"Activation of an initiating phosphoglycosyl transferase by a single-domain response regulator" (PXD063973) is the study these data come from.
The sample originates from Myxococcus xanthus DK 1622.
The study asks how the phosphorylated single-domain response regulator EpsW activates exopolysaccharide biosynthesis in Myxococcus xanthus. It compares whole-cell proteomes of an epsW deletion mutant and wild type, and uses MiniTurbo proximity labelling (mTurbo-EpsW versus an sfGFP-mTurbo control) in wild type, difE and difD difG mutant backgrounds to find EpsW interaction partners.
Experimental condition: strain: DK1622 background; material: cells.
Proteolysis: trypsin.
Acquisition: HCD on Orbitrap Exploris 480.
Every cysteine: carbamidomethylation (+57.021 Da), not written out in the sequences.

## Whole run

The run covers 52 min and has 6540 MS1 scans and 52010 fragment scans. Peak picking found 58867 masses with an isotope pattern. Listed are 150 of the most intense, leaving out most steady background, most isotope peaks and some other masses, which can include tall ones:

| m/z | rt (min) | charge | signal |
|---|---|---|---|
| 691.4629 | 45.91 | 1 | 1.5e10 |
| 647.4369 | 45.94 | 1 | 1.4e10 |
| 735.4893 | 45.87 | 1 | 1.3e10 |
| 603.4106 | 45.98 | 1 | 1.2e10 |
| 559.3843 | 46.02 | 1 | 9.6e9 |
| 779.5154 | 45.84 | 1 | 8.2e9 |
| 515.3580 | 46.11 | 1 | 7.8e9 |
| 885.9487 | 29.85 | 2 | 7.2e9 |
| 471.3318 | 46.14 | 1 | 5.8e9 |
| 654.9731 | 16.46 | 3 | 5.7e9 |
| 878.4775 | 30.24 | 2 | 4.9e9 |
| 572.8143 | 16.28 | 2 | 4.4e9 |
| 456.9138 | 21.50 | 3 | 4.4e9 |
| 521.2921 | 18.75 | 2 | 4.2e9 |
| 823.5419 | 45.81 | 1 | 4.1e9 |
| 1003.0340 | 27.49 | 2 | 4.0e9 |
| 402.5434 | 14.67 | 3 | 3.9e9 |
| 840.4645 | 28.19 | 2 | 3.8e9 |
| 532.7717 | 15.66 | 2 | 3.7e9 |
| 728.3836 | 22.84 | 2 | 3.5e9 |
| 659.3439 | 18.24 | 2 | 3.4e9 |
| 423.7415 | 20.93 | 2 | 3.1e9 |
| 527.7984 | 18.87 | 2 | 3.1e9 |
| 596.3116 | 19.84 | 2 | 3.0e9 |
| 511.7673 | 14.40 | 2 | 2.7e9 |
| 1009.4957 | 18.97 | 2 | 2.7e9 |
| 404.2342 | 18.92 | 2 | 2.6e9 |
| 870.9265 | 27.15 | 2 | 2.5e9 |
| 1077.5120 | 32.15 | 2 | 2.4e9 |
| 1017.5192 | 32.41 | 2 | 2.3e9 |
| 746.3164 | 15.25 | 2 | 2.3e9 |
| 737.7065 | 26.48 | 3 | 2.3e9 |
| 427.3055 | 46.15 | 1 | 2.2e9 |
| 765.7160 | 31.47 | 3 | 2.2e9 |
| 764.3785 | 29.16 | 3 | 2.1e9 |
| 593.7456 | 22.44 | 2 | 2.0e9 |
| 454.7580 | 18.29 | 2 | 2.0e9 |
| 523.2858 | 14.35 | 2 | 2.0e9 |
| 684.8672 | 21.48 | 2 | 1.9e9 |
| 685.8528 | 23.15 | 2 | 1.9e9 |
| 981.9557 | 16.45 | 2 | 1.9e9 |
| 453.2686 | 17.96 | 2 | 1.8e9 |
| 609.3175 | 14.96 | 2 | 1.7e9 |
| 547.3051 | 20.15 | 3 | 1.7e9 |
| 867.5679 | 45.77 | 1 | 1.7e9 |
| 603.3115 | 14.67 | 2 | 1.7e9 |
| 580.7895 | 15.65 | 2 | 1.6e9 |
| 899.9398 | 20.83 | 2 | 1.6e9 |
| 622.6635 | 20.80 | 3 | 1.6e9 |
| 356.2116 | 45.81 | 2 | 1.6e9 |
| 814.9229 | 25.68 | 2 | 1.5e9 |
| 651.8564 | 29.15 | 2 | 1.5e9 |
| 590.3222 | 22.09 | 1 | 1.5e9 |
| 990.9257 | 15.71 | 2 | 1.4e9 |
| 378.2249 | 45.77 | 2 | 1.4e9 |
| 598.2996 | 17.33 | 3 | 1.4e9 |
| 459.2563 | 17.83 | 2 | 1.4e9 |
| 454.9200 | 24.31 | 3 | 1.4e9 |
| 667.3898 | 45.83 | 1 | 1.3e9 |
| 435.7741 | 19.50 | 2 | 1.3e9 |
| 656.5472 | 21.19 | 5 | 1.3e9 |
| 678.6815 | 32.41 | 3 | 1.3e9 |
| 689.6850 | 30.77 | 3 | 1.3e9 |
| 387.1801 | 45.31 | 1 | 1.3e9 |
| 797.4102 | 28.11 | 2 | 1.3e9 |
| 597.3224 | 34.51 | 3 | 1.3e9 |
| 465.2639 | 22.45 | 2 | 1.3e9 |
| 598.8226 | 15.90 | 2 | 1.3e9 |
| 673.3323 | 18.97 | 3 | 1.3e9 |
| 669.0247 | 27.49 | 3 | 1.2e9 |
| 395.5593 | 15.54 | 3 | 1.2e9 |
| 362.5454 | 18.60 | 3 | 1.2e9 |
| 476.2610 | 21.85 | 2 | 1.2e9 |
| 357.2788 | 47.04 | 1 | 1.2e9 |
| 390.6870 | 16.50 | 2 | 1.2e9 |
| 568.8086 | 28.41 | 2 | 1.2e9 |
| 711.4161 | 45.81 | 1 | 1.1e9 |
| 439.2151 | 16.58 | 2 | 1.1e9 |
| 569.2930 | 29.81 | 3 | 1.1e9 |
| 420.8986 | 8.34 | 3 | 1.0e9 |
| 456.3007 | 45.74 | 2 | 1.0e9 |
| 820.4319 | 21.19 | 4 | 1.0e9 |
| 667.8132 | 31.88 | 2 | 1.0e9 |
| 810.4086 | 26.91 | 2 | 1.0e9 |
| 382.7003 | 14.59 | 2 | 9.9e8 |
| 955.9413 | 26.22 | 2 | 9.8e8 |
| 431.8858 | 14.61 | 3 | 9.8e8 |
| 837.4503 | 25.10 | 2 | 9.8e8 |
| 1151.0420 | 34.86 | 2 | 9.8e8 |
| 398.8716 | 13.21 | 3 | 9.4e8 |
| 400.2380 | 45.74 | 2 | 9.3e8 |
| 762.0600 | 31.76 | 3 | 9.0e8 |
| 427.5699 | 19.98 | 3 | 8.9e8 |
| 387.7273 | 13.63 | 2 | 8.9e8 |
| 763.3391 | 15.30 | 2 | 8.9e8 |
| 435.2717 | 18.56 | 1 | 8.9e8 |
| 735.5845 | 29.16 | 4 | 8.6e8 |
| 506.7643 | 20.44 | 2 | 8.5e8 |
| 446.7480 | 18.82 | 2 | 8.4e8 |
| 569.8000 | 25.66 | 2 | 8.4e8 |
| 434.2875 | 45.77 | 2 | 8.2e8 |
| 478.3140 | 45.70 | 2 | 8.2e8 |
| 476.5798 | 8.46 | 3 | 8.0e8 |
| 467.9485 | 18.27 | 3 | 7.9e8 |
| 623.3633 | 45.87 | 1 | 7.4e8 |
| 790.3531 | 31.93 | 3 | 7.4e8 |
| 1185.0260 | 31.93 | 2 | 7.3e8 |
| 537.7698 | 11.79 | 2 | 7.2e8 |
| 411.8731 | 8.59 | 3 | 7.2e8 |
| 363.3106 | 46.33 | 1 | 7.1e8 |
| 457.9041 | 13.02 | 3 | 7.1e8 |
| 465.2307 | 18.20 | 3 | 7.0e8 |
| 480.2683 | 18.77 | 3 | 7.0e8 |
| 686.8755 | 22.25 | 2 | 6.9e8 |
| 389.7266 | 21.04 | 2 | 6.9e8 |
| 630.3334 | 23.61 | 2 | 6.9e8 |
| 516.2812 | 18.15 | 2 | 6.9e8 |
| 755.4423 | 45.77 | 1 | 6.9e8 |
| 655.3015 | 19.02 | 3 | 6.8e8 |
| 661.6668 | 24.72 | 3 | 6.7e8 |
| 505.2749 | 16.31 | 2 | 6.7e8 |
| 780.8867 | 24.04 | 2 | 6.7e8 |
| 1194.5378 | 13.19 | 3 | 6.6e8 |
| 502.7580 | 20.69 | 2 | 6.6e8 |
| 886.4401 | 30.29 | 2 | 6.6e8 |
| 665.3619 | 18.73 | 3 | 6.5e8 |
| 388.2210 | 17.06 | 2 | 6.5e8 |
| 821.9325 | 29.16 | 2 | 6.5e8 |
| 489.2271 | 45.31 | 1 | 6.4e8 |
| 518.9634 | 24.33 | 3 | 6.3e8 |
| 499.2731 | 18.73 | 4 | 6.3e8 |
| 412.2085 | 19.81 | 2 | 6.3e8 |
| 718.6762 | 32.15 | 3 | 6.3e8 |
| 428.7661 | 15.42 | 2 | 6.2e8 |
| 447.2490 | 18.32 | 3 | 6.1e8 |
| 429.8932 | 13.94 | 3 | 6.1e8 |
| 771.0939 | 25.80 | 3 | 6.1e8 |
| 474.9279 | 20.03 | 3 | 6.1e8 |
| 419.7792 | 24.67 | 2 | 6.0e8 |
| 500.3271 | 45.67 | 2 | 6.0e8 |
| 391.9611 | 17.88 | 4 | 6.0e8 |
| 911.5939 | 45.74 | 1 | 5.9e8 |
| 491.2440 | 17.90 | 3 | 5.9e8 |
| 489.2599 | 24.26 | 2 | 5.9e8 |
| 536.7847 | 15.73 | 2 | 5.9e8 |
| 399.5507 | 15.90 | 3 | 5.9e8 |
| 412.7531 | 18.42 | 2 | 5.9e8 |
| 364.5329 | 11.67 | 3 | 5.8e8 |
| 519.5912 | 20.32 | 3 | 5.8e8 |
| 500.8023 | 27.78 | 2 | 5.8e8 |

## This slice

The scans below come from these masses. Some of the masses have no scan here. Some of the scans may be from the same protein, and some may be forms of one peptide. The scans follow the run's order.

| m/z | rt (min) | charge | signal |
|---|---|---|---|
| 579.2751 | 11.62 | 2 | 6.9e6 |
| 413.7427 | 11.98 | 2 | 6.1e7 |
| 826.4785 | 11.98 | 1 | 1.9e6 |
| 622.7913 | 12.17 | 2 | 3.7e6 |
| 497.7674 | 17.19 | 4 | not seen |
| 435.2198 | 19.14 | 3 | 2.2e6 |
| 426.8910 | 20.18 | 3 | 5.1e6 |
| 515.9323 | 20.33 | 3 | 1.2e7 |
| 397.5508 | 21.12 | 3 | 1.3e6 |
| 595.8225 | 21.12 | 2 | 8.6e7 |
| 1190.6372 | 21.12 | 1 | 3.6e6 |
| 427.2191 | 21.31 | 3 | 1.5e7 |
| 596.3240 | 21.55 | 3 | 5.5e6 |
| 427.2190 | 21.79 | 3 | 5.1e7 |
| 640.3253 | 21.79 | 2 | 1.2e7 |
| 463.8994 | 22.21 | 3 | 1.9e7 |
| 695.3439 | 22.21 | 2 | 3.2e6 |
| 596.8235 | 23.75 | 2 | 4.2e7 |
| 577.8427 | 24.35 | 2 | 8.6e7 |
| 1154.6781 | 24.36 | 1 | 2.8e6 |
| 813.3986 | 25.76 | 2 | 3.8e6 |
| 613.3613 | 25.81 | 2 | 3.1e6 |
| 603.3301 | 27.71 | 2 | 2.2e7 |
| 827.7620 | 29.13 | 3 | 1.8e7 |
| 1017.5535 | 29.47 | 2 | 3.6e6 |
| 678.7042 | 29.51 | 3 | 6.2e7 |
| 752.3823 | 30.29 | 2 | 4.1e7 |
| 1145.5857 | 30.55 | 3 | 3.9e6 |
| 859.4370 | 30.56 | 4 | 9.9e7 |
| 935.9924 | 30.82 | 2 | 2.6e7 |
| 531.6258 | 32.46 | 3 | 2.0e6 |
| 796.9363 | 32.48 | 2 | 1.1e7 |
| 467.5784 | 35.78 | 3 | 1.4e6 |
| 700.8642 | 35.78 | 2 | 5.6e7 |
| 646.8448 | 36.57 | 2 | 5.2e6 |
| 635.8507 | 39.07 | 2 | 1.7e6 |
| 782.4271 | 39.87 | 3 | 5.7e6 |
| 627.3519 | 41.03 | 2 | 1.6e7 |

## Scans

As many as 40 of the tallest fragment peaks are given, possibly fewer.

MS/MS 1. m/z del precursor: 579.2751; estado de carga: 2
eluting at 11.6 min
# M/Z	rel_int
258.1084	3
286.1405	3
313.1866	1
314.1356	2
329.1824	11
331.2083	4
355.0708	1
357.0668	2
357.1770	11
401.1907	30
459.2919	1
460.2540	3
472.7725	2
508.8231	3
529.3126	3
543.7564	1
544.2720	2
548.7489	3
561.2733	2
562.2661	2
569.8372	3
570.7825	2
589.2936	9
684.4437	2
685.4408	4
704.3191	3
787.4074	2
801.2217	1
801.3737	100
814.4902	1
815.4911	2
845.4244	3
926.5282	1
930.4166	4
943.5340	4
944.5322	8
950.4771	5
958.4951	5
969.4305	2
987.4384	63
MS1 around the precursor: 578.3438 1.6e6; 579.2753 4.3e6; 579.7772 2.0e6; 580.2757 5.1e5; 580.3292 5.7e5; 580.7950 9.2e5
Annotation:
- y7, 801.3737
- y9, 987.4384
- y7^2+, 401.1907
- a4, 329.1824
- b4, 357.1770
- y5, 589.2936
- y3, 331.2083
- y8, 930.4166
- y6, 704.3191
- internal-VGE, 286.1405
- y4, 460.2540
- y9-H2O, 969.4305
- y10^2+, 543.7564
Proposed peptide: AVGEPDEEGVR (confidence 0.99)
Protein: Pyruvate carboxylase (pyc, Q1D5L2)

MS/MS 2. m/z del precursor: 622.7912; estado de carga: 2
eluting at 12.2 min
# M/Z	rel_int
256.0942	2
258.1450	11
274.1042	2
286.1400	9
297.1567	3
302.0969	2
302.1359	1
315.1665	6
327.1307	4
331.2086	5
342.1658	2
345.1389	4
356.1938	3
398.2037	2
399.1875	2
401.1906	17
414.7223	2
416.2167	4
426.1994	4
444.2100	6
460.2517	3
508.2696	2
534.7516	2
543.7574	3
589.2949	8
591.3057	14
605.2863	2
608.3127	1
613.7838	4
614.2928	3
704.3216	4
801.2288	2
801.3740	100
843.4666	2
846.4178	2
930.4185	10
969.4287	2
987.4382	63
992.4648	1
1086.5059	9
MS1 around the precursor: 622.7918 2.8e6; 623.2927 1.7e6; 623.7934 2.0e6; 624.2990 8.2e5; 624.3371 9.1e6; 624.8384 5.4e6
Compared with scan 1, the neutral mass is about 87.03 Da heavier. Shared peaks include that scan's y4, y5, y6, y7, y7^2+, y8, y9 and y10^2+. Shifted by that mass: that scan's b4 to 444.2100 (b5 here).
Annotation:
- y7, 801.3740
- y9, 987.4382
- y7^2+, 401.1906
- b3, 258.1450
- y8, 930.4185
- y10, 1086.5059
- internal-VGE, 286.1400
- y5, 589.2949
- b4, 315.1665
- b5, 444.2100
- y3, 331.2086
- a5, 416.2167
- b5-H2O, 426.1994
- parent-H2O^2+, 613.7838
- y6, 704.3216
- y4, 460.2517
- b4-H2O, 297.1567
- y10^2+, 543.7574
- y9-H2O, 969.4287
- y10-H2O^2+, 534.7516
Proposed peptide: SAVGEPDEEGVR (confidence 0.99)
Protein: Pyruvate carboxylase (pyc, Q1D5L2)

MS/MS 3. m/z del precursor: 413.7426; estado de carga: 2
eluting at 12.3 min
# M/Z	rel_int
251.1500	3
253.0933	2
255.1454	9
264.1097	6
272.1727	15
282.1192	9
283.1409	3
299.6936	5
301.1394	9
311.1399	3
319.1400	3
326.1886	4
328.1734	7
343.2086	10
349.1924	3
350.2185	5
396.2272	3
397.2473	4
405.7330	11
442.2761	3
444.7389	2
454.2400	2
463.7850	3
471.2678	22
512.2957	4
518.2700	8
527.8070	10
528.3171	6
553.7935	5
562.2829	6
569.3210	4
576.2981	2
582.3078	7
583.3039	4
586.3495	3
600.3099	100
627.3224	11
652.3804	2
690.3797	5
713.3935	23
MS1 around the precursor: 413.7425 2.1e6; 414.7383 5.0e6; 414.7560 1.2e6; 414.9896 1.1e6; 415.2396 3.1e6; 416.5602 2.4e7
Annotation:
- y5, 600.3099
- y6, 713.3935
- y4, 471.2678
- y2, 272.1727
- y3, 343.2086
- y2-NH3, 255.1454
- y4-NH3, 454.2400
Proposed peptide: LIEQAPR (confidence 0.99)
Protein: Pyruvate carboxylase (pyc, Q1D5L2)

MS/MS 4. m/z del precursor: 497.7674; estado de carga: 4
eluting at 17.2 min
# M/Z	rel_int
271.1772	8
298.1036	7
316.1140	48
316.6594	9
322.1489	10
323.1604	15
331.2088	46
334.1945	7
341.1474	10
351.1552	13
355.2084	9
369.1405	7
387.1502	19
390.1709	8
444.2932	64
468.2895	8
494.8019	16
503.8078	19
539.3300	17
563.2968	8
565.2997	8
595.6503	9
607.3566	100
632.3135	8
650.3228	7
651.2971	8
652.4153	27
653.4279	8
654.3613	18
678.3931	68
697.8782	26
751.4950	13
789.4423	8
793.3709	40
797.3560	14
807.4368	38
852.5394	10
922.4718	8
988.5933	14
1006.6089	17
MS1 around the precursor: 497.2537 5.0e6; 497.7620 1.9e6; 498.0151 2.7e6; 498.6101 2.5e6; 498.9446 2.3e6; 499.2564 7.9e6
Annotation:
- y6, 652.4153
- y10^2+, 503.8078
- y5, 539.3300
- y10, 1006.6089
- y10-H2O^2+, 494.8019
- y10-H2O, 988.5933
- y7, 751.4950
- y8, 852.5394
- y3, 355.2084
- y4, 468.2895
Proposed peptide: ANPSHVAASM(ox)PGTVIALHAK (confidence 0.90)
Protein: Pyruvate carboxylase (pyc, Q1D5L2)
Likely interfering peptide: ADEAYLVGR/2 at m/z 497.25, with b3 316.1140, y3 331.2088, b4 387.1502, y4 444.2932, y5 607.3566, y6 678.3931, y7 807.4368, y8 922.4718

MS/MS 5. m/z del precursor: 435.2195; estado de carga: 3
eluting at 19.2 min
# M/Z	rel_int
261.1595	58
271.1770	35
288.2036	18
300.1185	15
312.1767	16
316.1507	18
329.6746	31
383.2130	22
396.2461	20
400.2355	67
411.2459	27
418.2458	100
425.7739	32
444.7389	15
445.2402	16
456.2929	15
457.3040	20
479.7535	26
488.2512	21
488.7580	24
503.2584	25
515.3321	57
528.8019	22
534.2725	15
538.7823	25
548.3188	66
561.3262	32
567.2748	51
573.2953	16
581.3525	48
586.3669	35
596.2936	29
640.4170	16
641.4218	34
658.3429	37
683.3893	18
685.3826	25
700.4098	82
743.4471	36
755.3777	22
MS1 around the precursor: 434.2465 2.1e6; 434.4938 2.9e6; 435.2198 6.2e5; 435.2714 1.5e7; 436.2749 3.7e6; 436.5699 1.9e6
Annotation:
- y4, 548.3188
- y9^2+, 567.2748
- y2-NH3, 271.1770
- y5, 685.3826
- y2, 288.2036
Proposed peptide: GISTEMHPYLR (confidence 0.90)
Protein: Uncharacterized protein (MXAN_1170, Q1DD43)

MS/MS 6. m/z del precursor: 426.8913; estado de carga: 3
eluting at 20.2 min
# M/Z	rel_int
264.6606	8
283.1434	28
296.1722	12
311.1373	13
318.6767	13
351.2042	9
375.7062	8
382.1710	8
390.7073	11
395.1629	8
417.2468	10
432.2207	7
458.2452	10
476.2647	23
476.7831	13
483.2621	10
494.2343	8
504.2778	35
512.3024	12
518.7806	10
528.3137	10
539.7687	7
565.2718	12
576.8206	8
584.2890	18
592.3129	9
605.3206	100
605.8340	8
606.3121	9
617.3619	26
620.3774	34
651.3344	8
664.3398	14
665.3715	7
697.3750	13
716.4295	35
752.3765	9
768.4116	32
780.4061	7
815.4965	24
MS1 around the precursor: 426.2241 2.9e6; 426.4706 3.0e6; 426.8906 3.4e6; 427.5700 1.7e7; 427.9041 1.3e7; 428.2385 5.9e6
Annotation:
- y7, 768.4116
- y5, 584.2890
- y6, 697.3750
- y8^2+, 458.2452
- y7-H2O^2+, 375.7062
- y9^2+, 539.7687
Proposed peptide: TVYFALNGHTR (confidence 0.90)
Protein: Pyruvate carboxylase (pyc, Q1D5L2)
Likely interfering peptide: AGEAHVVLSLER/3 at m/z 427.57, with y3 417.2468, y4 504.2778, b6 565.2718, y5 617.3619, b7 664.3398, y6 716.4295, y7 815.4965

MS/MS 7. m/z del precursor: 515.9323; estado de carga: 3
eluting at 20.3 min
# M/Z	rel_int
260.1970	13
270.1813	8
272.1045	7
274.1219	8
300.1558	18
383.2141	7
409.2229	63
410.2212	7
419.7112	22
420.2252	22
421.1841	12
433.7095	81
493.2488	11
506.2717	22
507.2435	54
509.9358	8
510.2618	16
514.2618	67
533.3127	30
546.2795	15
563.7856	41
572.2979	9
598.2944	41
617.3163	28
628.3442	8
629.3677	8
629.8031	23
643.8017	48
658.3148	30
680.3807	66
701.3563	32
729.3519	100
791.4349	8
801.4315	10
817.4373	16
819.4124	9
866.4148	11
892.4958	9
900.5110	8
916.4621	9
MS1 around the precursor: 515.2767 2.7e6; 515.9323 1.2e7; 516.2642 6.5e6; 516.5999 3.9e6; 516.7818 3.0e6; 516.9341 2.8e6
Annotation:
- b7, 729.3519
- b8^2+, 433.7095
- b4, 514.2618
- y5, 680.3807
- y6^2+, 409.2229
- b9^2+, 507.2435
- b11^2+, 643.8017
- b10^2+, 563.7856
- a7, 701.3563
- b6, 658.3148
- y4, 533.3127
- y11-H2O^2+, 629.8031
- y3, 420.2252
- parent-NH3^3+, 510.2618
- y6, 817.4373
- y2, 260.1970
- b8, 866.4148
- internal-LC, 274.1219
Proposed peptide: RIEDSGAHFLCIK (confidence 0.99)
Protein: Pyruvate carboxylase (pyc, Q1D5L2)

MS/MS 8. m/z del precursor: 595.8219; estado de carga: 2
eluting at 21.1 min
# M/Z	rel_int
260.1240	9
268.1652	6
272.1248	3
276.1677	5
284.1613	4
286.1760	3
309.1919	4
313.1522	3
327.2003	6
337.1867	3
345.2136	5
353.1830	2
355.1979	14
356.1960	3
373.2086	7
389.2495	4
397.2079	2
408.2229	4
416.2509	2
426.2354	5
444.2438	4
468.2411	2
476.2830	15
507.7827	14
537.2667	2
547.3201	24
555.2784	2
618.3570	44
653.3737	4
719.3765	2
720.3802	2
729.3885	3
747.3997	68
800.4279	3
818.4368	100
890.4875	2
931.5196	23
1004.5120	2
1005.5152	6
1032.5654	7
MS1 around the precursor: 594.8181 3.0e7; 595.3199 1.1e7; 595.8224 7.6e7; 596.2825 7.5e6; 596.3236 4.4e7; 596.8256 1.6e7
Annotation:
- y8, 818.4368
- y7, 747.3997
- y6, 618.3570
- y5, 547.3201
- y9, 931.5196
- y4, 476.2830
- y10-H2O^2+, 507.7827
- b4-H2O, 355.1979
- b3, 260.1240
- b4, 373.2086
- y10, 1032.5654
- internal-TLA-H2O, 268.1652
- a4, 345.2136
- b5-H2O, 426.2354
- y2, 276.1677
- y3, 389.2495
- b5, 444.2438
- y7-H2O, 729.3885
- internal-TLA, 286.1760
- y8-H2O, 800.4279
- internal-AEA, 272.1248
- a5, 416.2509
- b6-H2O, 555.2784
Proposed peptide: ASTLAEAASLTR (confidence 0.99)
Protein: Pyruvate carboxylase (pyc, Q1D5L2)

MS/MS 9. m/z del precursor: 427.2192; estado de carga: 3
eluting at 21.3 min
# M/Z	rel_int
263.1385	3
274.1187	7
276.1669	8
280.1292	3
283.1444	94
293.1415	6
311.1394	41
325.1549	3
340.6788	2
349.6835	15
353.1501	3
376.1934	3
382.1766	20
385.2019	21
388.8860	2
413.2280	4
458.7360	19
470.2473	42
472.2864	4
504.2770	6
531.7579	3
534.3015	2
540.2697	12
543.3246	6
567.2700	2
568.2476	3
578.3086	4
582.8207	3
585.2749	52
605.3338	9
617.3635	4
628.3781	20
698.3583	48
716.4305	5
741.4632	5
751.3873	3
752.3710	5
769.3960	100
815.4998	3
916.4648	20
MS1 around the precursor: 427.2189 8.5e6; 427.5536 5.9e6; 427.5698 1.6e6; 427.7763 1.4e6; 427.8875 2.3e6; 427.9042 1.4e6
Compared with scan 6, the neutral mass is about 0.98 Da heavier. Moved by the same mass, divided by the ion's charge: that scan's y5 to 585.2749, y6 to 698.3583, y7 to 769.3960, y8^2+ to 458.7360, y9^2+ to 540.2697.
Annotation:
- y7, 769.3960
- internal-YF-CO, 283.1444
- y5, 585.2749
- y6, 698.3583
- y4, 470.2473
- internal-YF, 311.1394
- y7^2+, 385.2019
- y8, 916.4648
- internal-YFA, 382.1766
- y8^2+, 458.7360
- y6^2+, 349.6835
- y9^2+, 540.2697
- y2, 276.1669
- y5^2+, 293.1415
- y7-NH3, 752.3710
- y3, 413.2280
- y7-H2O, 751.3873
- internal-VY, 263.1385
- y9-NH3^2+, 531.7579
- y5-NH3, 568.2476
- y7-H2O^2+, 376.1934
- y6-H2O^2+, 340.6788
- y5-H2O, 567.2700
Proposed peptide: TVYFALN(deam)GHTR (confidence 0.99)
Protein: Pyruvate carboxylase (pyc, Q1D5L2)

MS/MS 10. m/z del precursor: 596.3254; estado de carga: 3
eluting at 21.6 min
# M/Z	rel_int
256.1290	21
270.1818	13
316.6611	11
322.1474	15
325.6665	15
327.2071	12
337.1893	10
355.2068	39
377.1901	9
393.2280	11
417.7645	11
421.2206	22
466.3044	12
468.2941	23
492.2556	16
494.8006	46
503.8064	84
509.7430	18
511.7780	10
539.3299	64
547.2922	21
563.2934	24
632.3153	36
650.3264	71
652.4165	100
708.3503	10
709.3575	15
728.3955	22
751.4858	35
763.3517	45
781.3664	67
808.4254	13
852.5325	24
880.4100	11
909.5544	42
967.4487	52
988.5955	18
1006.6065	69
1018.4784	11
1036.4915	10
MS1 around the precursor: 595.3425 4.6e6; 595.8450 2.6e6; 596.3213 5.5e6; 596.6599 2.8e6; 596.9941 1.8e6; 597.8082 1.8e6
Compared with scan 4, this peptide measures about 201.09 Da lighter. Shared peaks include scan 4's y3, y4, y5, y6, y7, y8, y10 and y10^2+.
Annotation:
- y6, 652.4165
- y10^2+, 503.8064
- b7, 650.3264
- y10, 1006.6065
- b8, 781.3664
- y5, 539.3299
- y10-H2O^2+, 494.8006
- b8-H2O, 763.3517
- y9, 909.5544
- y3, 355.2068
- b7-H2O, 632.3153
- y7, 751.4858
- b6, 563.2934
- y8, 852.5325
- y4, 468.2941
- b4, 421.2206
- internal-PGT, 256.1290
- b11-H2O^2+, 509.7430
- y10-H2O, 988.5955
- b5, 492.2556
- b7^2+, 325.6665
- b3, 322.1474
- y8-H2O^2+, 417.7645
- a4, 393.2280
- b11-H2O, 1018.4784
- b7-H2O^2+, 316.6611
- b11, 1036.4915
Proposed peptide: PSHVAASMPGTVIALHAK (confidence 0.99)
Protein: Pyruvate carboxylase (pyc, Q1D5L2)

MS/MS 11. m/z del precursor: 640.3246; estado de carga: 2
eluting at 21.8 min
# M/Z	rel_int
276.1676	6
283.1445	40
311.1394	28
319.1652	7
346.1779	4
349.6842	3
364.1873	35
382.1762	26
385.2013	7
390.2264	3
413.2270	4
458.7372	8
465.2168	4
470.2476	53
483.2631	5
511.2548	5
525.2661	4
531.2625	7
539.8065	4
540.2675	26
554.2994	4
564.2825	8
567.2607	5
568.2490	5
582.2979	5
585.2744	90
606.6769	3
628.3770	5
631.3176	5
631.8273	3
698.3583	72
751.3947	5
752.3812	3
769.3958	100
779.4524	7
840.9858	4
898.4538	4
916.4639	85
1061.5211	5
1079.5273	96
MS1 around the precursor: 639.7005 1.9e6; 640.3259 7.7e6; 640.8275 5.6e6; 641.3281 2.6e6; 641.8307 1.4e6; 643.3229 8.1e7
The same neutral mass as scan 9, at another charge and at about the same time. Shared peaks include that scan's y5, y6, y6^2+, y7, y7^2+, y8, y8^2+ and y9^2+.
Annotation:
- y7, 769.3958
- y9, 1079.5273
- y5, 585.2744
- y8, 916.4639
- y6, 698.3583
- y4, 470.2476
- internal-YF-CO, 283.1445
- b3, 364.1873
- internal-YF, 311.1394
- y9^2+, 540.2675
- internal-YFA, 382.1762
- y8^2+, 458.7372
- b5-H2O, 564.2825
- y7^2+, 385.2013
- y9-H2O^2+, 531.2625
- y2, 276.1676
- parent-H2O^2+, 631.3176
- a4, 483.2631
- y5-NH3, 568.2490
- b5, 582.2979
- y9-H2O, 1061.5211
- y5-H2O, 567.2607
- b4, 511.2548
- b3-H2O, 346.1779
- y8-H2O, 898.4538
- y3, 413.2270
- a5, 554.2994
- y6^2+, 349.6842
Proposed peptide: TVYFALN(deam)GHTR (confidence 0.99)
Protein: Pyruvate carboxylase (pyc, Q1D5L2)

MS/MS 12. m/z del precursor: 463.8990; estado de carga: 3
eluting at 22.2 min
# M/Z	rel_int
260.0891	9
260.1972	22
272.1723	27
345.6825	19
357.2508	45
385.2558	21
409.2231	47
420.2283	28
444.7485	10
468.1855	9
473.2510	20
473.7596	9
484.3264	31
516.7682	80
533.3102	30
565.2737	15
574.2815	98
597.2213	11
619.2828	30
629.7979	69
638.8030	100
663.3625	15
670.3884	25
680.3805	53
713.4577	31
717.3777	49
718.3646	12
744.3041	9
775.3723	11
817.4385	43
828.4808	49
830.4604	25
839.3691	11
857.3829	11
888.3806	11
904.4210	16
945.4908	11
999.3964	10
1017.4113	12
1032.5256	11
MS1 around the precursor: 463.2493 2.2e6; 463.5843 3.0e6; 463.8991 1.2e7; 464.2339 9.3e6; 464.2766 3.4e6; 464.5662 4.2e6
Compared with scan 7, this peptide measures about 156.10 Da lighter. Shared peaks include scan 7's y2, y3, y4, y5, y6 and y6^2+.
Annotation:
- y11^2+, 638.8030
- y10^2+, 574.2815
- y9^2+, 516.7682
- y11-H2O^2+, 629.7979
- y5, 680.3805
- y6^2+, 409.2231
- y6, 817.4385
- y4, 533.3102
- y3, 420.2283
- y2, 260.1972
- y8^2+, 473.2510
- y10-H2O^2+, 565.2737
- y5-NH3, 663.3625
- b8, 857.3829
- y8, 945.4908
- y9, 1032.5256
- b8-H2O, 839.3691
- internal-DSG, 260.0891
Proposed peptide: IEDSGAHFLCIK (confidence 0.99)
Protein: Pyruvate carboxylase (pyc, Q1D5L2)

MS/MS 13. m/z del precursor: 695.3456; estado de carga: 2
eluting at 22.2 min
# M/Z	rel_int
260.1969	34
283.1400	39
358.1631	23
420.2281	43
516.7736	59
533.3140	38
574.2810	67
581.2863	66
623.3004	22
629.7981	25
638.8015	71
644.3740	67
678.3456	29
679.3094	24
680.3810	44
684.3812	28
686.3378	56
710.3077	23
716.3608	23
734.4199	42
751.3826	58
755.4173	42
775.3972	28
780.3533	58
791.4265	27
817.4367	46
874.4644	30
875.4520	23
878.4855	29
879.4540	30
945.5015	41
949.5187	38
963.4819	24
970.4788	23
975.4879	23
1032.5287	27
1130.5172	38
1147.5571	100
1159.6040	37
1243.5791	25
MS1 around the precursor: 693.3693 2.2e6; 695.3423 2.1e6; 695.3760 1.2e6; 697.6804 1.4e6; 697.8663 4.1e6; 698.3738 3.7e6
Same neutral mass as scan 12, in a different charge state and at about the same time. Shared peaks include scan 12's y4, y5, y6, y8, y9, y9^2+, y10^2+ and y11^2+.
Annotation:
- y10, 1147.5571
- y11^2+, 638.8015
- y10^2+, 574.2810
- y9^2+, 516.7736
- parent-H2O^2+, 686.3378
- y6, 817.4367
- y5, 680.3810
- y3, 420.2281
- y8, 945.5015
- y4, 533.3140
- y10-NH3, 1130.5172
- y2, 260.1969
- y9, 1032.5287
- b11, 1243.5791
- y11-H2O^2+, 629.7981
- b9, 970.4788
- b3, 358.1631
- b7, 710.3077
Proposed peptide: IEDSGAHFLCIK (confidence 0.99)
Protein: Pyruvate carboxylase (pyc, Q1D5L2)

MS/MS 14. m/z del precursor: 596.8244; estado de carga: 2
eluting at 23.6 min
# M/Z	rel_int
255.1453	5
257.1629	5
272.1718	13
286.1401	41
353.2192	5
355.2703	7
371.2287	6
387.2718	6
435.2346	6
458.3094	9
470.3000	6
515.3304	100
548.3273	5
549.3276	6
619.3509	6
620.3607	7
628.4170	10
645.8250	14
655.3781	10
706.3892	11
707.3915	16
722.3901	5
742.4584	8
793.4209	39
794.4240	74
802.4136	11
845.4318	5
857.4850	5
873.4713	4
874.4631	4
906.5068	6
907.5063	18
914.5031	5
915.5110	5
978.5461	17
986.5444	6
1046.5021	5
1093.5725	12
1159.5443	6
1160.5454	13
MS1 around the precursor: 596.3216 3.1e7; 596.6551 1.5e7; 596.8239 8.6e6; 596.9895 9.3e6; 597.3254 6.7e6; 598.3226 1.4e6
Annotation:
- y7 iso1, 794.4240
- b3, 286.1401
- y7, 793.4209
- y8 iso1, 907.5063
- y6 iso1, 707.3915
- y2, 272.1718
- y6, 706.3892
- y3, 435.2346
- y5, 619.3509
- y8, 906.5068
- y2-NH3, 255.1453
Proposed peptide: VDAISSALYPR as its M+1 isotope (confidence 0.50); else VDALSSALYPR as its M+1 isotope (confidence 0.50)
Leucine and isoleucine cannot be told apart here.
Protein: Pyruvate carboxylase (pyc, Q1D5L2)

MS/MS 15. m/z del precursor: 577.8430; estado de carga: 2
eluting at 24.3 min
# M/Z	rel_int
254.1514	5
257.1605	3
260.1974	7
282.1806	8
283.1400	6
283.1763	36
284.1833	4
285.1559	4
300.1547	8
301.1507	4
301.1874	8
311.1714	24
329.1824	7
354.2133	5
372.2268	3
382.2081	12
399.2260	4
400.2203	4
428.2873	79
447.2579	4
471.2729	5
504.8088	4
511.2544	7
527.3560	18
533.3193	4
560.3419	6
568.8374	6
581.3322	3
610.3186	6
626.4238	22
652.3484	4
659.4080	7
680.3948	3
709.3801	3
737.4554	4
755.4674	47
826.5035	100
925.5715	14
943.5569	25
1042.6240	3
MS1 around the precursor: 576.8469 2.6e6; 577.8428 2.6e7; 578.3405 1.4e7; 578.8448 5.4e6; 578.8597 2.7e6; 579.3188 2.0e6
Annotation:
- y8, 826.5035
- y4, 428.2873
- y7, 755.4674
- b4-H2O, 311.1714
- y6, 626.4238
- y5, 527.3560
- y9, 925.5715
- b5-H2O, 382.2081
- a4, 301.1874
- internal-VAE, 300.1547
- internal-PAL, 282.1806
- y2, 260.1974
- b4, 329.1824
- b6-H2O, 511.2544
- b7-H2O, 610.3186
- parent-H2O^2+, 568.8374
- internal-VAEV, 399.2260
- b5, 400.2203
- y10-H2O^2+, 504.8088
- y7-H2O, 737.4554
- y11-H2O^2+, 533.3193
- a5, 372.2268
Proposed peptide: AGTVAEVVPALK (confidence 0.99)
Protein: Pyruvate carboxylase (pyc, Q1D5L2)
Likely interfering peptide: LVGNLVLTAQK/2 at m/z 578.36, with y4 447.2579, y5 560.3419, y6 659.4080, y9 943.5569, y10 1042.6240

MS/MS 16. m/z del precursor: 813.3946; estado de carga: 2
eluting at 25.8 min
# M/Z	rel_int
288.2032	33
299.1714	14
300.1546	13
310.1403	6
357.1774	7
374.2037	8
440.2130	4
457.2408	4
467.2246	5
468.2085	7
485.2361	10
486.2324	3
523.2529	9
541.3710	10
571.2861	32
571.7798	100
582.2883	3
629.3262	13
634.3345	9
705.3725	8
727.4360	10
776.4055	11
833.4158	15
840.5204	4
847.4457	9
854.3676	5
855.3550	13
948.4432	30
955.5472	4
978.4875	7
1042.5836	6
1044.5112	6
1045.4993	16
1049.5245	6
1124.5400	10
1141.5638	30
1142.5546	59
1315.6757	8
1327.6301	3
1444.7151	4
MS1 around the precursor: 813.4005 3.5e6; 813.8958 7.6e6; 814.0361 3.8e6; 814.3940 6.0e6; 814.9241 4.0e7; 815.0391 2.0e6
Annotation:
- y2, 288.2032
- y10^2+, 571.2861
- y10, 1141.5638
- y7, 833.4158
- internal-LGQ, 299.1714
- b3, 300.1546
- y5, 629.3262
- y10-NH3, 1124.5400
- b5, 485.2361
- b4, 357.1774
- b5-NH3, 468.2085
- y9, 1044.5112
- b5-H2O, 467.2246
- a5, 457.2408
- b6, 582.2883
Proposed peptide: GELGQPPNGFPEDLR (confidence 0.90)
Protein: Pyruvate carboxylase (pyc, Q1D5L2)

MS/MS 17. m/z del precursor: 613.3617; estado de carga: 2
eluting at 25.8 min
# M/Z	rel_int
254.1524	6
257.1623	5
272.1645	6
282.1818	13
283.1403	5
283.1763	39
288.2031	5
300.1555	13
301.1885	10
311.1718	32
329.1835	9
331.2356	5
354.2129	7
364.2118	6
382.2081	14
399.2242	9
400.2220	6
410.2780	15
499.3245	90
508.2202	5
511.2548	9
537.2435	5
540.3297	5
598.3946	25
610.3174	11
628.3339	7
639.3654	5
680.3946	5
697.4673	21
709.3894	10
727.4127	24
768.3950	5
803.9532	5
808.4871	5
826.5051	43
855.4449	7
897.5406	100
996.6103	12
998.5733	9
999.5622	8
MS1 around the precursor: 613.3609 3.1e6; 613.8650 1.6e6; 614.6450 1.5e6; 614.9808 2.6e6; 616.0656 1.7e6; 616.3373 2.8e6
Relative to scan 15, the neutral mass is about 71.04 Da heavier. Shared peaks include that scan's b4 and b5. Moved by the same mass: that scan's y2 to 331.2356 (y3 here), y4 to 499.3245 (y5 here), y5 to 598.3946 (y6 here), y6 to 697.4673 (y7 here), y7 to 826.5051 (y8 here).
Annotation:
- y9, 897.5406
- y5, 499.3245
- y8, 826.5051
- b4-H2O, 311.1718
- y6, 598.3946
- b8, 727.4127
- y7, 697.4673
- internal-PALK, 410.2780
- b5-H2O, 382.2081
- internal-PAL, 282.1818
- internal-VAE, 300.1555
- y10, 996.6103
- b7-H2O, 610.3174
- a4, 301.1885
- b8-H2O, 709.3894
- b4, 329.1835
- internal-VAEV, 399.2242
- b6-H2O, 511.2548
- b7, 628.3339
- b5, 400.2220
- y11-H2O^2+, 540.3297
- y8-H2O, 808.4871
- y3, 331.2356
Proposed peptide: AGTVAEVVPALKA (confidence 0.99)
Protein: Pyruvate carboxylase (pyc, Q1D5L2)

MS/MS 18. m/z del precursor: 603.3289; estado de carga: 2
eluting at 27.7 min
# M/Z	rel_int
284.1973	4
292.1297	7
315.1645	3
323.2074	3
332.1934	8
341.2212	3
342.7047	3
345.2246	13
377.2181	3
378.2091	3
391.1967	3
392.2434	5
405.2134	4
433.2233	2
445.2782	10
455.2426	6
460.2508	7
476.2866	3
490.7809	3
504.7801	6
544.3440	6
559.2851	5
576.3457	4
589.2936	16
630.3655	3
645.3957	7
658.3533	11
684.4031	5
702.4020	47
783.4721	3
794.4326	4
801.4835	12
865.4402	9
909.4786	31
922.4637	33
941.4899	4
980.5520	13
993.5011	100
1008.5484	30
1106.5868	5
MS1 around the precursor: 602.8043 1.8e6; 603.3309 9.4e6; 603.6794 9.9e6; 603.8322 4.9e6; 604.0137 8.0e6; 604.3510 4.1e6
Annotation:
- y9, 993.5011
- y8, 922.4637
- y5, 589.2936
- y3, 345.2246
- y7, 865.4402
- y4, 460.2508
- internal-AGY, 292.1297
- y10, 1106.5868
- b3, 284.1973
- internal-IAGY, 405.2134
- b4, 341.2212
- b4-H2O, 323.2074
- y7^2+, 433.2233
Proposed peptide: VIAGYLEDLGR (confidence 0.99)
Protein: Pyruvate carboxylase (pyc, Q1D5L2)
Likely interfering peptide: DSSLRVPPGVVGTVINAK/3 at m/z 603.68, with y3 332.1934, y4 445.2782, y5 544.3440, b5 559.2851, y6 645.3957, b6 658.3533, y8 801.4835, b9 909.4786, b10 1008.5484

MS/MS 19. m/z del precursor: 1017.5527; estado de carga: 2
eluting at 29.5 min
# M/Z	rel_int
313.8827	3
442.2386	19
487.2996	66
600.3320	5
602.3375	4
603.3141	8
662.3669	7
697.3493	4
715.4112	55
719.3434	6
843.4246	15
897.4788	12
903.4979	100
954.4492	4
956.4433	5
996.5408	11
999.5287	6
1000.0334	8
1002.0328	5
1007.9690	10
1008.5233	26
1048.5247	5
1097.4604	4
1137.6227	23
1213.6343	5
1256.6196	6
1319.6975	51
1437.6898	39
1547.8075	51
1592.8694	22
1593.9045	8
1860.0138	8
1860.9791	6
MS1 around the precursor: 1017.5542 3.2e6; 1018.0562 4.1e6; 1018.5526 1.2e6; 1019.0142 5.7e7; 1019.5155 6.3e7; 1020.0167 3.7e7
Annotation:
- y17^2+, 903.4979
- y4, 487.2996
- y6, 715.4112
- b15, 1547.8075
- b13, 1319.6975
- y10, 1137.6227
- y15, 1592.8694
- b4, 442.2386
- b9, 897.4788
Proposed peptide: VEGRPSASLPPLDLDALQR (confidence 0.90)
Protein: Pyruvate carboxylase (pyc, Q1D5L2)

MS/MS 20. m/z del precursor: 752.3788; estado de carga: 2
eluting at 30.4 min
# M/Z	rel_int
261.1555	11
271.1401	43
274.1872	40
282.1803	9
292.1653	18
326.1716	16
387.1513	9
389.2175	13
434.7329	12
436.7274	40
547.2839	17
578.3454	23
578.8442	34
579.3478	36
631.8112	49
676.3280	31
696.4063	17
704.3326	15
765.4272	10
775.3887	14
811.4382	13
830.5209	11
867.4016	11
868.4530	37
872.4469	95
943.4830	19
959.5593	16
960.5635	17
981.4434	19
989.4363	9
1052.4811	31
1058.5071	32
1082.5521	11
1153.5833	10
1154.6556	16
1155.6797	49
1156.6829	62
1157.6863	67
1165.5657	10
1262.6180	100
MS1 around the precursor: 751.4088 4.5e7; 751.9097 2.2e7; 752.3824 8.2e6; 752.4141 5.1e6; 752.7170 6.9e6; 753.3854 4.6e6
Annotation:
- y10, 1262.6180
- y10^2+, 631.8112
- y2, 274.1872
- y8, 1052.4811
- y7, 981.4434
- y5, 704.3326
- y3, 389.2175
- y6, 867.4016
- y9, 1165.5657
- internal-PLA, 282.1803
Proposed peptide: LQPLANYWEDVR (confidence 0.90)
Protein: Pyruvate carboxylase (pyc, Q1D5L2)
Likely interfering peptide: MVPPPPPPLDGVDAPVESVDAR/3 at m/z 752.38, with y5 547.2839, y6 676.3280, y8 872.4469, y9 943.4830, y10 1058.5071

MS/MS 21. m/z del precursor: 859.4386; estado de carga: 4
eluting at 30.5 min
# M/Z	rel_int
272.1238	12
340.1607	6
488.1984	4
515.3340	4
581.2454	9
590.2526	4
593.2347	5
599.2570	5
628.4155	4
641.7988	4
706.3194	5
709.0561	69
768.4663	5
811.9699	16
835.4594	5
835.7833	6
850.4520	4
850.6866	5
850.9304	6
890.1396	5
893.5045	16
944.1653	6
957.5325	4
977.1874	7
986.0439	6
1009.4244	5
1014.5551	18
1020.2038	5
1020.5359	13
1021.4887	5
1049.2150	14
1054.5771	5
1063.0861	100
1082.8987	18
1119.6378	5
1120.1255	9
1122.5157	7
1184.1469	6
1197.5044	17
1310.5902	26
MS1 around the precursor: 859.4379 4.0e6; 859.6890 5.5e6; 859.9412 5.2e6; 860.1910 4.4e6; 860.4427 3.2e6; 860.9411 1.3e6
Annotation:
- y20^2+, 1063.0861
- y20^3+, 709.0561
- b11, 1310.5902
- y29^3+, 1082.8987
- y19^2+, 1014.5551
- b10, 1197.5044
- y16^2+, 893.5045
- y15^2+, 811.9699
- y28^3+, 1049.2150
- y27^3+ iso1, 1020.5359
- b3-H2O, 272.1238
- y26^3+, 977.1874
- y22^2+, 1184.1469
- internal-PGGQ, 340.1607
- y25^3+, 944.1653
- y18^2+, 986.0439
- y21^2+, 1119.6378
- y27^3+, 1020.2038
- y23^3+, 835.4594
- y20-NH3^2+, 1054.5771
- y14^2+, 768.4663
- b10^2+, 599.2570
- internal-YYHE, 593.2347
- b5-H2O, 488.1984
- y5, 515.3340
- y17^2+, 957.5325
- b10-H2O^2+, 590.2526
- y6, 628.4155
Proposed peptide: STTSEVYYHEIPGGQYSNLRPQVAELGLLGR (confidence 0.99)
Protein: Pyruvate carboxylase (pyc, Q1D5L2)

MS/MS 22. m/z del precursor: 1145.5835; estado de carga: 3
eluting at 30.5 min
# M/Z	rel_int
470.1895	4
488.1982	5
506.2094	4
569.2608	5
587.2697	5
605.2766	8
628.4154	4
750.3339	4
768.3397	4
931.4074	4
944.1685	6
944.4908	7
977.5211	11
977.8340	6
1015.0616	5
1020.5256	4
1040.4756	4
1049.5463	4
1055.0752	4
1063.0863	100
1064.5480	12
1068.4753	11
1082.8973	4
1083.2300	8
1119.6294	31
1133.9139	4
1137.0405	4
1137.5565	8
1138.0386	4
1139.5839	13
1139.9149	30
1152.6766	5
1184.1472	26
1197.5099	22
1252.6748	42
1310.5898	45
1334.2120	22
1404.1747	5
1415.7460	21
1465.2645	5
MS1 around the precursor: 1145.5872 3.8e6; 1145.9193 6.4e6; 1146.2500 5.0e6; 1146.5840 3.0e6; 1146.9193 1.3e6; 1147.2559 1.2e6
The same neutral mass as scan 21, in a different charge state and at about the same time. Recurring here: that scan's b10, b11, y6, y20^2+, y21^2+, y22^2+ and y29^3+.
Annotation:
- y20^2+, 1063.0863
- b11, 1310.5898
- y23^2+, 1252.6748
- y21^2+, 1119.6294
- parent-NH3^3+, 1139.9149
- y22^2+, 1184.1472
- y24^2+, 1334.2120
- b10, 1197.5099
- y25^2+, 1415.7460
- parent-H2O^3+, 1139.5839
- b9, 1068.4753
- y18-NH3^2+, 977.5211
- y29^3+ iso1, 1083.2300
- b6, 605.2766
- b6-H2O, 587.2697
- b25^2+, 1404.1747
- y26^2+, 1465.2645
- y11, 1152.6766
- b5-H2O, 488.1982
- y6, 628.4154
- a9, 1040.4756
- b5, 506.2094
- b7, 768.3397
- b7-H2O, 750.3339
- b8, 931.4074
- y29^3+, 1082.8973
Proposed peptide: STTSEVYYHEIPGGQYSNLRPQVAELGLLGR (confidence 0.90)
Protein: Pyruvate carboxylase (pyc, Q1D5L2)

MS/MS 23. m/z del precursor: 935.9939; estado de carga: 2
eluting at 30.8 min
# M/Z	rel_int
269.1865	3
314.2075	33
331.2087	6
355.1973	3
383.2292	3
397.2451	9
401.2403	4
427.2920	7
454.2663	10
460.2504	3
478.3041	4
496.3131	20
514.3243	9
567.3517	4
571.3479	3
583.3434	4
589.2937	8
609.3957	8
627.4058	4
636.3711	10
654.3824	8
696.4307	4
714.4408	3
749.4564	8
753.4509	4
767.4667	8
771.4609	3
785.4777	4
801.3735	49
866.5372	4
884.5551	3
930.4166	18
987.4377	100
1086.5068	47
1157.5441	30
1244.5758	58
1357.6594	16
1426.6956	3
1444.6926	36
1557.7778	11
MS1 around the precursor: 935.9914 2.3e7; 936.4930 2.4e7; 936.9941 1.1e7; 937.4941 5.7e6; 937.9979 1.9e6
Against scan 2, the neutral mass is about 626.41 Da heavier. Recurring here: that scan's y3, y4, y5, y7, y8, y9 and y10.
Annotation:
- y9, 987.4377
- y12, 1244.5758
- y7, 801.3735
- y10, 1086.5068
- y14, 1444.6926
- b3, 314.2075
- y11, 1157.5441
- b5-H2O, 496.3131
- y8, 930.4166
- y13, 1357.6594
- y15, 1557.7778
- b5, 514.3243
- b6-H2O, 609.3957
- b8-H2O, 767.4667
- y5, 589.2937
- b4, 427.2920
- y3, 331.2087
- b7-H2O, 696.4307
- b9-H2O, 866.5372
- internal-ISLS, 401.2403
- b8, 785.4777
- b6, 627.4058
- y4, 460.2504
- b7, 714.4408
Proposed peptide: TLVISLSAVGEPDEEGVR (confidence 0.99)
Protein: Pyruvate carboxylase (pyc, Q1D5L2)

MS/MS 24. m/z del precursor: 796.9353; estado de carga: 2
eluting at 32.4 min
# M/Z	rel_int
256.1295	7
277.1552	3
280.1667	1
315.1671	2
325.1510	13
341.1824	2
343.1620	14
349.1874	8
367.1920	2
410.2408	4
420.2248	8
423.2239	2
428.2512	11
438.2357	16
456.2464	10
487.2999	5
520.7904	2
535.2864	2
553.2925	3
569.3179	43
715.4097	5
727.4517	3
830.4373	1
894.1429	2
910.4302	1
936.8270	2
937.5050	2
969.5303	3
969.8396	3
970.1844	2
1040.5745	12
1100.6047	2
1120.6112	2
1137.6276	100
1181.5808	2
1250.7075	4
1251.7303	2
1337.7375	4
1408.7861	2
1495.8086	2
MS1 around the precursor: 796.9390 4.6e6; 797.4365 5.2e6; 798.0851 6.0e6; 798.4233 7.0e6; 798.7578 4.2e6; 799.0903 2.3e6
Against scan 19, this peptide measures about 441.23 Da lighter. Shared peaks include scan 19's y4, y6 and y10. Moved by the same mass: scan 19's b9 to 456.2464 (b5 here).
Annotation:
- y10, 1137.6276
- y10^2+, 569.3179
- b5-H2O, 438.2357
- b4, 343.1620
- b4-H2O, 325.1510
- y9, 1040.5745
- a5, 428.2512
- b5, 456.2464
- b3, 256.1295
- y4, 487.2999
- y6, 715.4097
- y12, 1337.7375
- y11, 1250.7075
- b6, 553.2925
- y10-NH3, 1120.6112
- y9^2+, 520.7904
- y13, 1408.7861
- a4, 315.1671
- b6-H2O, 535.2864
- y14, 1495.8086
- internal-PPLD, 423.2239
- y7, 830.4373
Proposed peptide: PSASLPPLDLDALQR (confidence 0.99)
Protein: Pyruvate carboxylase (pyc, Q1D5L2)

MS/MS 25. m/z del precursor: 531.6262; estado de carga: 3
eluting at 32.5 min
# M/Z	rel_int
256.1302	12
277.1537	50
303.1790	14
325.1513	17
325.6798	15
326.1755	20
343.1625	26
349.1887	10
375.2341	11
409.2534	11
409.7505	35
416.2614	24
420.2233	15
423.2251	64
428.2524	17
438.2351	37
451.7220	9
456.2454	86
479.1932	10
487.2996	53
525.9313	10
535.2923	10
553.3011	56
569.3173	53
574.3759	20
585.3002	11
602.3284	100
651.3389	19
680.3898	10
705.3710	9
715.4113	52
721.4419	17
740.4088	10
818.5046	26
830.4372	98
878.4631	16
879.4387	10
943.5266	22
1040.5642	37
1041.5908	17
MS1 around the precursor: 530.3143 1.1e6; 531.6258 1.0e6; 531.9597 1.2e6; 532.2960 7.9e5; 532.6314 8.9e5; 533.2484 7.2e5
Same neutral mass as scan 24, in a different charge state and at about the same time. Recurring here: scan 24's b4, b5, b6, y4, y6, y7, y9 and y10^2+.
Annotation:
- y5, 602.3284
- y7, 830.4372
- b5, 456.2454
- internal-PPLD, 423.2251
- b6, 553.3011
- y4, 487.2996
- y10^2+, 569.3173
- y6, 715.4113
- b5-H2O, 438.2351
- y9, 1040.5642
- b4, 343.1625
- y3, 416.2614
- y8, 943.5266
- internal-PPLDLD, 651.3389
- b4-H2O, 325.1513
- a5, 428.2524
- b9, 878.4631
- y2, 303.1790
- b3, 256.1302
- y5-NH3, 585.3002
- b6-H2O, 535.2923
Proposed peptide: PSASLPPLDLDALQR (confidence 0.99)
Protein: Pyruvate carboxylase (pyc, Q1D5L2)

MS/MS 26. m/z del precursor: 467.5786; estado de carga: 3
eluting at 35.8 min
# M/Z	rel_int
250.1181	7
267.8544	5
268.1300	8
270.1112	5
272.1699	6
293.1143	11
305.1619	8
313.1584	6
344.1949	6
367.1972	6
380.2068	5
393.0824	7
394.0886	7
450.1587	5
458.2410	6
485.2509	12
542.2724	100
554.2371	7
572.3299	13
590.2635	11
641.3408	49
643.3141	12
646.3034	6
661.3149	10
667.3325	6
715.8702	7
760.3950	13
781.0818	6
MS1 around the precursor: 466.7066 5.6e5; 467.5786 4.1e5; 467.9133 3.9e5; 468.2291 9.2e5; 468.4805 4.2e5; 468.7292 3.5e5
Annotation:
- y4, 542.2724
- y5, 641.3408
- b7, 760.3950
- b6-H2O, 643.3141
- y3, 485.2509
- b6, 661.3149
- y2-NH3, 305.1619
Proposed peptide: LDFPTSVVGYFR (confidence 0.90)
Protein: Pyruvate carboxylase (pyc, Q1D5L2)

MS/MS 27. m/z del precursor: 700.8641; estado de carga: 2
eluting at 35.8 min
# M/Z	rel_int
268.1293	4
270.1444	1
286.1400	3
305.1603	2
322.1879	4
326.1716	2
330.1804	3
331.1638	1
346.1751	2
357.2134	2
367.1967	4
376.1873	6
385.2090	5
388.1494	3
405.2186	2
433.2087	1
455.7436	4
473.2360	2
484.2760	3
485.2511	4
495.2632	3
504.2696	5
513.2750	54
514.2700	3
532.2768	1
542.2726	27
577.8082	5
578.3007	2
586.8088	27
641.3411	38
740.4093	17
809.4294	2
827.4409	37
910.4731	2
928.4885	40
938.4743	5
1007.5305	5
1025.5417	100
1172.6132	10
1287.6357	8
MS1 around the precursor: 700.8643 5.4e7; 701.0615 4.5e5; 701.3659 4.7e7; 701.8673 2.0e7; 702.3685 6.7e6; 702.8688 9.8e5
The same neutral mass as scan 26, in a different charge state and at about the same time. Shared peaks include that scan's y3, y4 and y5.
Annotation:
- y9, 1025.5417
- y9^2+, 513.2750
- y8, 928.4885
- y5, 641.3411
- y7, 827.4409
- y10^2+, 586.8088
- y4, 542.2726
- y6, 740.4093
- y10, 1172.6132
- y11, 1287.6357
- b3, 376.1873
- y9-H2O^2+, 504.2696
- internal-PTSV, 385.2090
- y9-H2O, 1007.5305
- y10-H2O^2+, 577.8082
- y2, 322.1879
- internal-PTS-H2O, 268.1293
- y8-H2O^2+, 455.7436
- y3, 485.2511
- internal-PTSVV, 484.2760
- internal-PTS, 286.1400
- internal-FPT, 346.1751
- y10-NH3^2+, 578.3007
- y8-H2O, 910.4731
- y7-H2O, 809.4294
- b4, 473.2360
- y2-NH3, 305.1603
- y7-H2O^2+, 405.2186
- internal-FPTS, 433.2087
Proposed peptide: LDFPTSVVGYFR (confidence 0.99)
Protein: Pyruvate carboxylase (pyc, Q1D5L2)

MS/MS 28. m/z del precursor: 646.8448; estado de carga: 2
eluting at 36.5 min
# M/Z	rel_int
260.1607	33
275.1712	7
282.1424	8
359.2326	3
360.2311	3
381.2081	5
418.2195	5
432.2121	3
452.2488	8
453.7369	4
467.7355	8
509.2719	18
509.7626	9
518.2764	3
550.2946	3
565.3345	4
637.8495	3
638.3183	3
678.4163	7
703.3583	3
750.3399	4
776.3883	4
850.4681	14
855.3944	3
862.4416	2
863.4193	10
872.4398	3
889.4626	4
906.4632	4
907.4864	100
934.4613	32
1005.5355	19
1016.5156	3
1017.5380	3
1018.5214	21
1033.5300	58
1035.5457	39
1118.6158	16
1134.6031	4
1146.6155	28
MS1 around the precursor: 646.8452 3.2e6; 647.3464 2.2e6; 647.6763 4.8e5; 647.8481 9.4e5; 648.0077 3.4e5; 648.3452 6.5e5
Annotation:
- y9, 907.4864
- b11, 1033.5300
- y10, 1035.5457
- y2, 260.1607
- b10, 934.4613
- b12, 1146.6155
- y10-NH3, 1018.5214
- a11, 1005.5355
- a12, 1118.6158
- y8, 850.4681
- b9, 863.4193
- b8, 750.3399
- a10, 906.4632
- y10-H2O, 1017.5380
- y3, 359.2326
Proposed peptide: ASVQGGDLLAVLQ plus a sodium ion in place of a proton (+21.982 Da), site not determined (confidence 0.90)
Protein: Pyruvate carboxylase (pyc, Q1D5L2)

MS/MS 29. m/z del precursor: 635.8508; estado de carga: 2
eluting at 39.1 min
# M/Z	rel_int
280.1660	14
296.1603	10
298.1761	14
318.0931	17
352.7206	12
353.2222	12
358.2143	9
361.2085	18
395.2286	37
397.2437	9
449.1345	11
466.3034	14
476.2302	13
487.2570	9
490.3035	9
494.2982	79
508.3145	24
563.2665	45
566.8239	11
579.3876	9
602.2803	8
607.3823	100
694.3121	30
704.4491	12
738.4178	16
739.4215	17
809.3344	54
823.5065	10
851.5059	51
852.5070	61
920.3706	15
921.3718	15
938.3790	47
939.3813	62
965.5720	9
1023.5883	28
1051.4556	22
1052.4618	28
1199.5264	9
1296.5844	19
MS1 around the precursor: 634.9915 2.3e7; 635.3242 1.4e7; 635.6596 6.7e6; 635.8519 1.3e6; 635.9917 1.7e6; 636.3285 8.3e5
Annotation:
- y9, 1023.5883
Proposed peptide: M(ox)VGDFAIFLLK as its M+1 isotope (confidence 0.55)
Protein: Pyruvate carboxylase (pyc, Q1D5L2), if the peptide is right

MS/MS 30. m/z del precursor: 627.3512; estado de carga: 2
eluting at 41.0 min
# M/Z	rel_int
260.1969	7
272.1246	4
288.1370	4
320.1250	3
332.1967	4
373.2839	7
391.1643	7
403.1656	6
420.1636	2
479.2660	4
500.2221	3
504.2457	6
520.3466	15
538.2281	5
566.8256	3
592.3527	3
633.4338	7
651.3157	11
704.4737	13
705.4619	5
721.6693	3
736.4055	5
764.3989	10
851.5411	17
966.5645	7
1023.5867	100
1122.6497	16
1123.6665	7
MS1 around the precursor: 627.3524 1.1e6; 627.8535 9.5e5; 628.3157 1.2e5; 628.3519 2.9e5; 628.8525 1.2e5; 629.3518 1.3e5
Annotation:
- y9, 1023.5867
- y7, 851.5411
- y10, 1122.6497
- y4, 520.3466
- y6, 704.4737
- y5, 633.4338
- y3, 373.2839
- y8, 966.5645
- y2, 260.1969
- internal-GDFA, 391.1643
- b4, 403.1656
- b3, 288.1370
- internal-FAI, 332.1967
- internal-VGD, 272.1246
- internal-FAIF, 479.2660
- internal-GDF, 320.1250
Proposed peptide: MVGDFAIFLLK (confidence 0.99)
Protein: Pyruvate carboxylase (pyc, Q1D5L2)

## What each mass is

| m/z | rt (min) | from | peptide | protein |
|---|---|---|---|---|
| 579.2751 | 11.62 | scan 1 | AVGEPDEEGVR | pyc |
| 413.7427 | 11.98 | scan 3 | LIEQAPR | pyc |
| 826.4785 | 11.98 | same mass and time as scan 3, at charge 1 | LIEQAPR | pyc |
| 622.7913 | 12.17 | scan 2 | SAVGEPDEEGVR | pyc |
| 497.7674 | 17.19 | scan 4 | ANPSHVAASM(ox)PGTVIALHAK | pyc |
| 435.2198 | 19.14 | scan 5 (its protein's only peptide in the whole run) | GISTEMHPYLR | Uncharacterized protein (Q1DD43) (rests on one peptide) |
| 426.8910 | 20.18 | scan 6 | TVYFALNGHTR | pyc |
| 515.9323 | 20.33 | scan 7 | RIEDSGAHFLCIK | pyc |
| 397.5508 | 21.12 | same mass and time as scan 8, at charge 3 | ASTLAEAASLTR | pyc |
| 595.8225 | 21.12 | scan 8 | ASTLAEAASLTR | pyc |
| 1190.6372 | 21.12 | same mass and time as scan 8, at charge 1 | ASTLAEAASLTR | pyc |
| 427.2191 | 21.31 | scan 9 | TVYFALN(deam)GHTR | pyc |
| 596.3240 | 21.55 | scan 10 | PSHVAASMPGTVIALHAK | pyc |
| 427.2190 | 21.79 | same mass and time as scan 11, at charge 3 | TVYFALN(deam)GHTR | pyc |
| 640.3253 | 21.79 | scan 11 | TVYFALN(deam)GHTR | pyc |
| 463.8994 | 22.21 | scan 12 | IEDSGAHFLCIK | pyc |
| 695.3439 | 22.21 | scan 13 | IEDSGAHFLCIK | pyc |
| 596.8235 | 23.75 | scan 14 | VDAISSALYPR as its M+1 isotope (I or L uncertain) | pyc |
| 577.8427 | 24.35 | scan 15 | AGTVAEVVPALK | pyc |
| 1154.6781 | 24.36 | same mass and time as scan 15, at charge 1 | AGTVAEVVPALK | pyc |
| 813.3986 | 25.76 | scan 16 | GELGQPPNGFPEDLR | pyc |
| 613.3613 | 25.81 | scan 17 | AGTVAEVVPALKA | pyc |
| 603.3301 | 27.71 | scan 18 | VIAGYLEDLGR | pyc |
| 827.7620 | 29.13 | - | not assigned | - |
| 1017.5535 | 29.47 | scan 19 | VEGRPSASLPPLDLDALQR | pyc |
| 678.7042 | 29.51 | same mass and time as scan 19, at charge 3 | VEGRPSASLPPLDLDALQR | pyc |
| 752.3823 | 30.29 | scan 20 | LQPLANYWEDVR | pyc |
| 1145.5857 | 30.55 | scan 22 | STTSEVYYHEIPGGQYSNLRPQVAELGLLGR | pyc |
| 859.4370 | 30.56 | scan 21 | STTSEVYYHEIPGGQYSNLRPQVAELGLLGR | pyc |
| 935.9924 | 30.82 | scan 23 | TLVISLSAVGEPDEEGVR | pyc |
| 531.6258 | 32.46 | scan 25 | PSASLPPLDLDALQR | pyc |
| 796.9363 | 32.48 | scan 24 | PSASLPPLDLDALQR | pyc |
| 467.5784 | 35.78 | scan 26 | LDFPTSVVGYFR | pyc |
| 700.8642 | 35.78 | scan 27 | LDFPTSVVGYFR | pyc |
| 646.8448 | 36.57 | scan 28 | ASVQGGDLLAVLQ plus a sodium ion in place of a proton (+21.982 Da), site not determined | pyc |
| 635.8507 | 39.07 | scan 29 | M(ox)VGDFAIFLLK as its M+1 isotope (uncertain) | pyc, if the peptide is right |
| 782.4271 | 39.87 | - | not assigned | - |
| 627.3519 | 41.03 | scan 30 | MVGDFAIFLLK | pyc |

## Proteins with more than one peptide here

- Scans 1, 2, 3, 4, 6, 7, 8, 9, 10, 11, 12, 13, 14, 15, 16, 17, 18, 19, 20, 21, 22, 23, 24, 25, 26, 27, 28 and 30: 22 peptides of Pyruvate carboxylase (pyc, Q1D5L2). These scans cover residues 705-717, 806-817, 829-859, 886-896, 903-914, 917-950, 960-978, 991-1012, 1043-1071, 1093-1112 and 1140-1164 of its 1164 residues. Scan 29 may belong here too.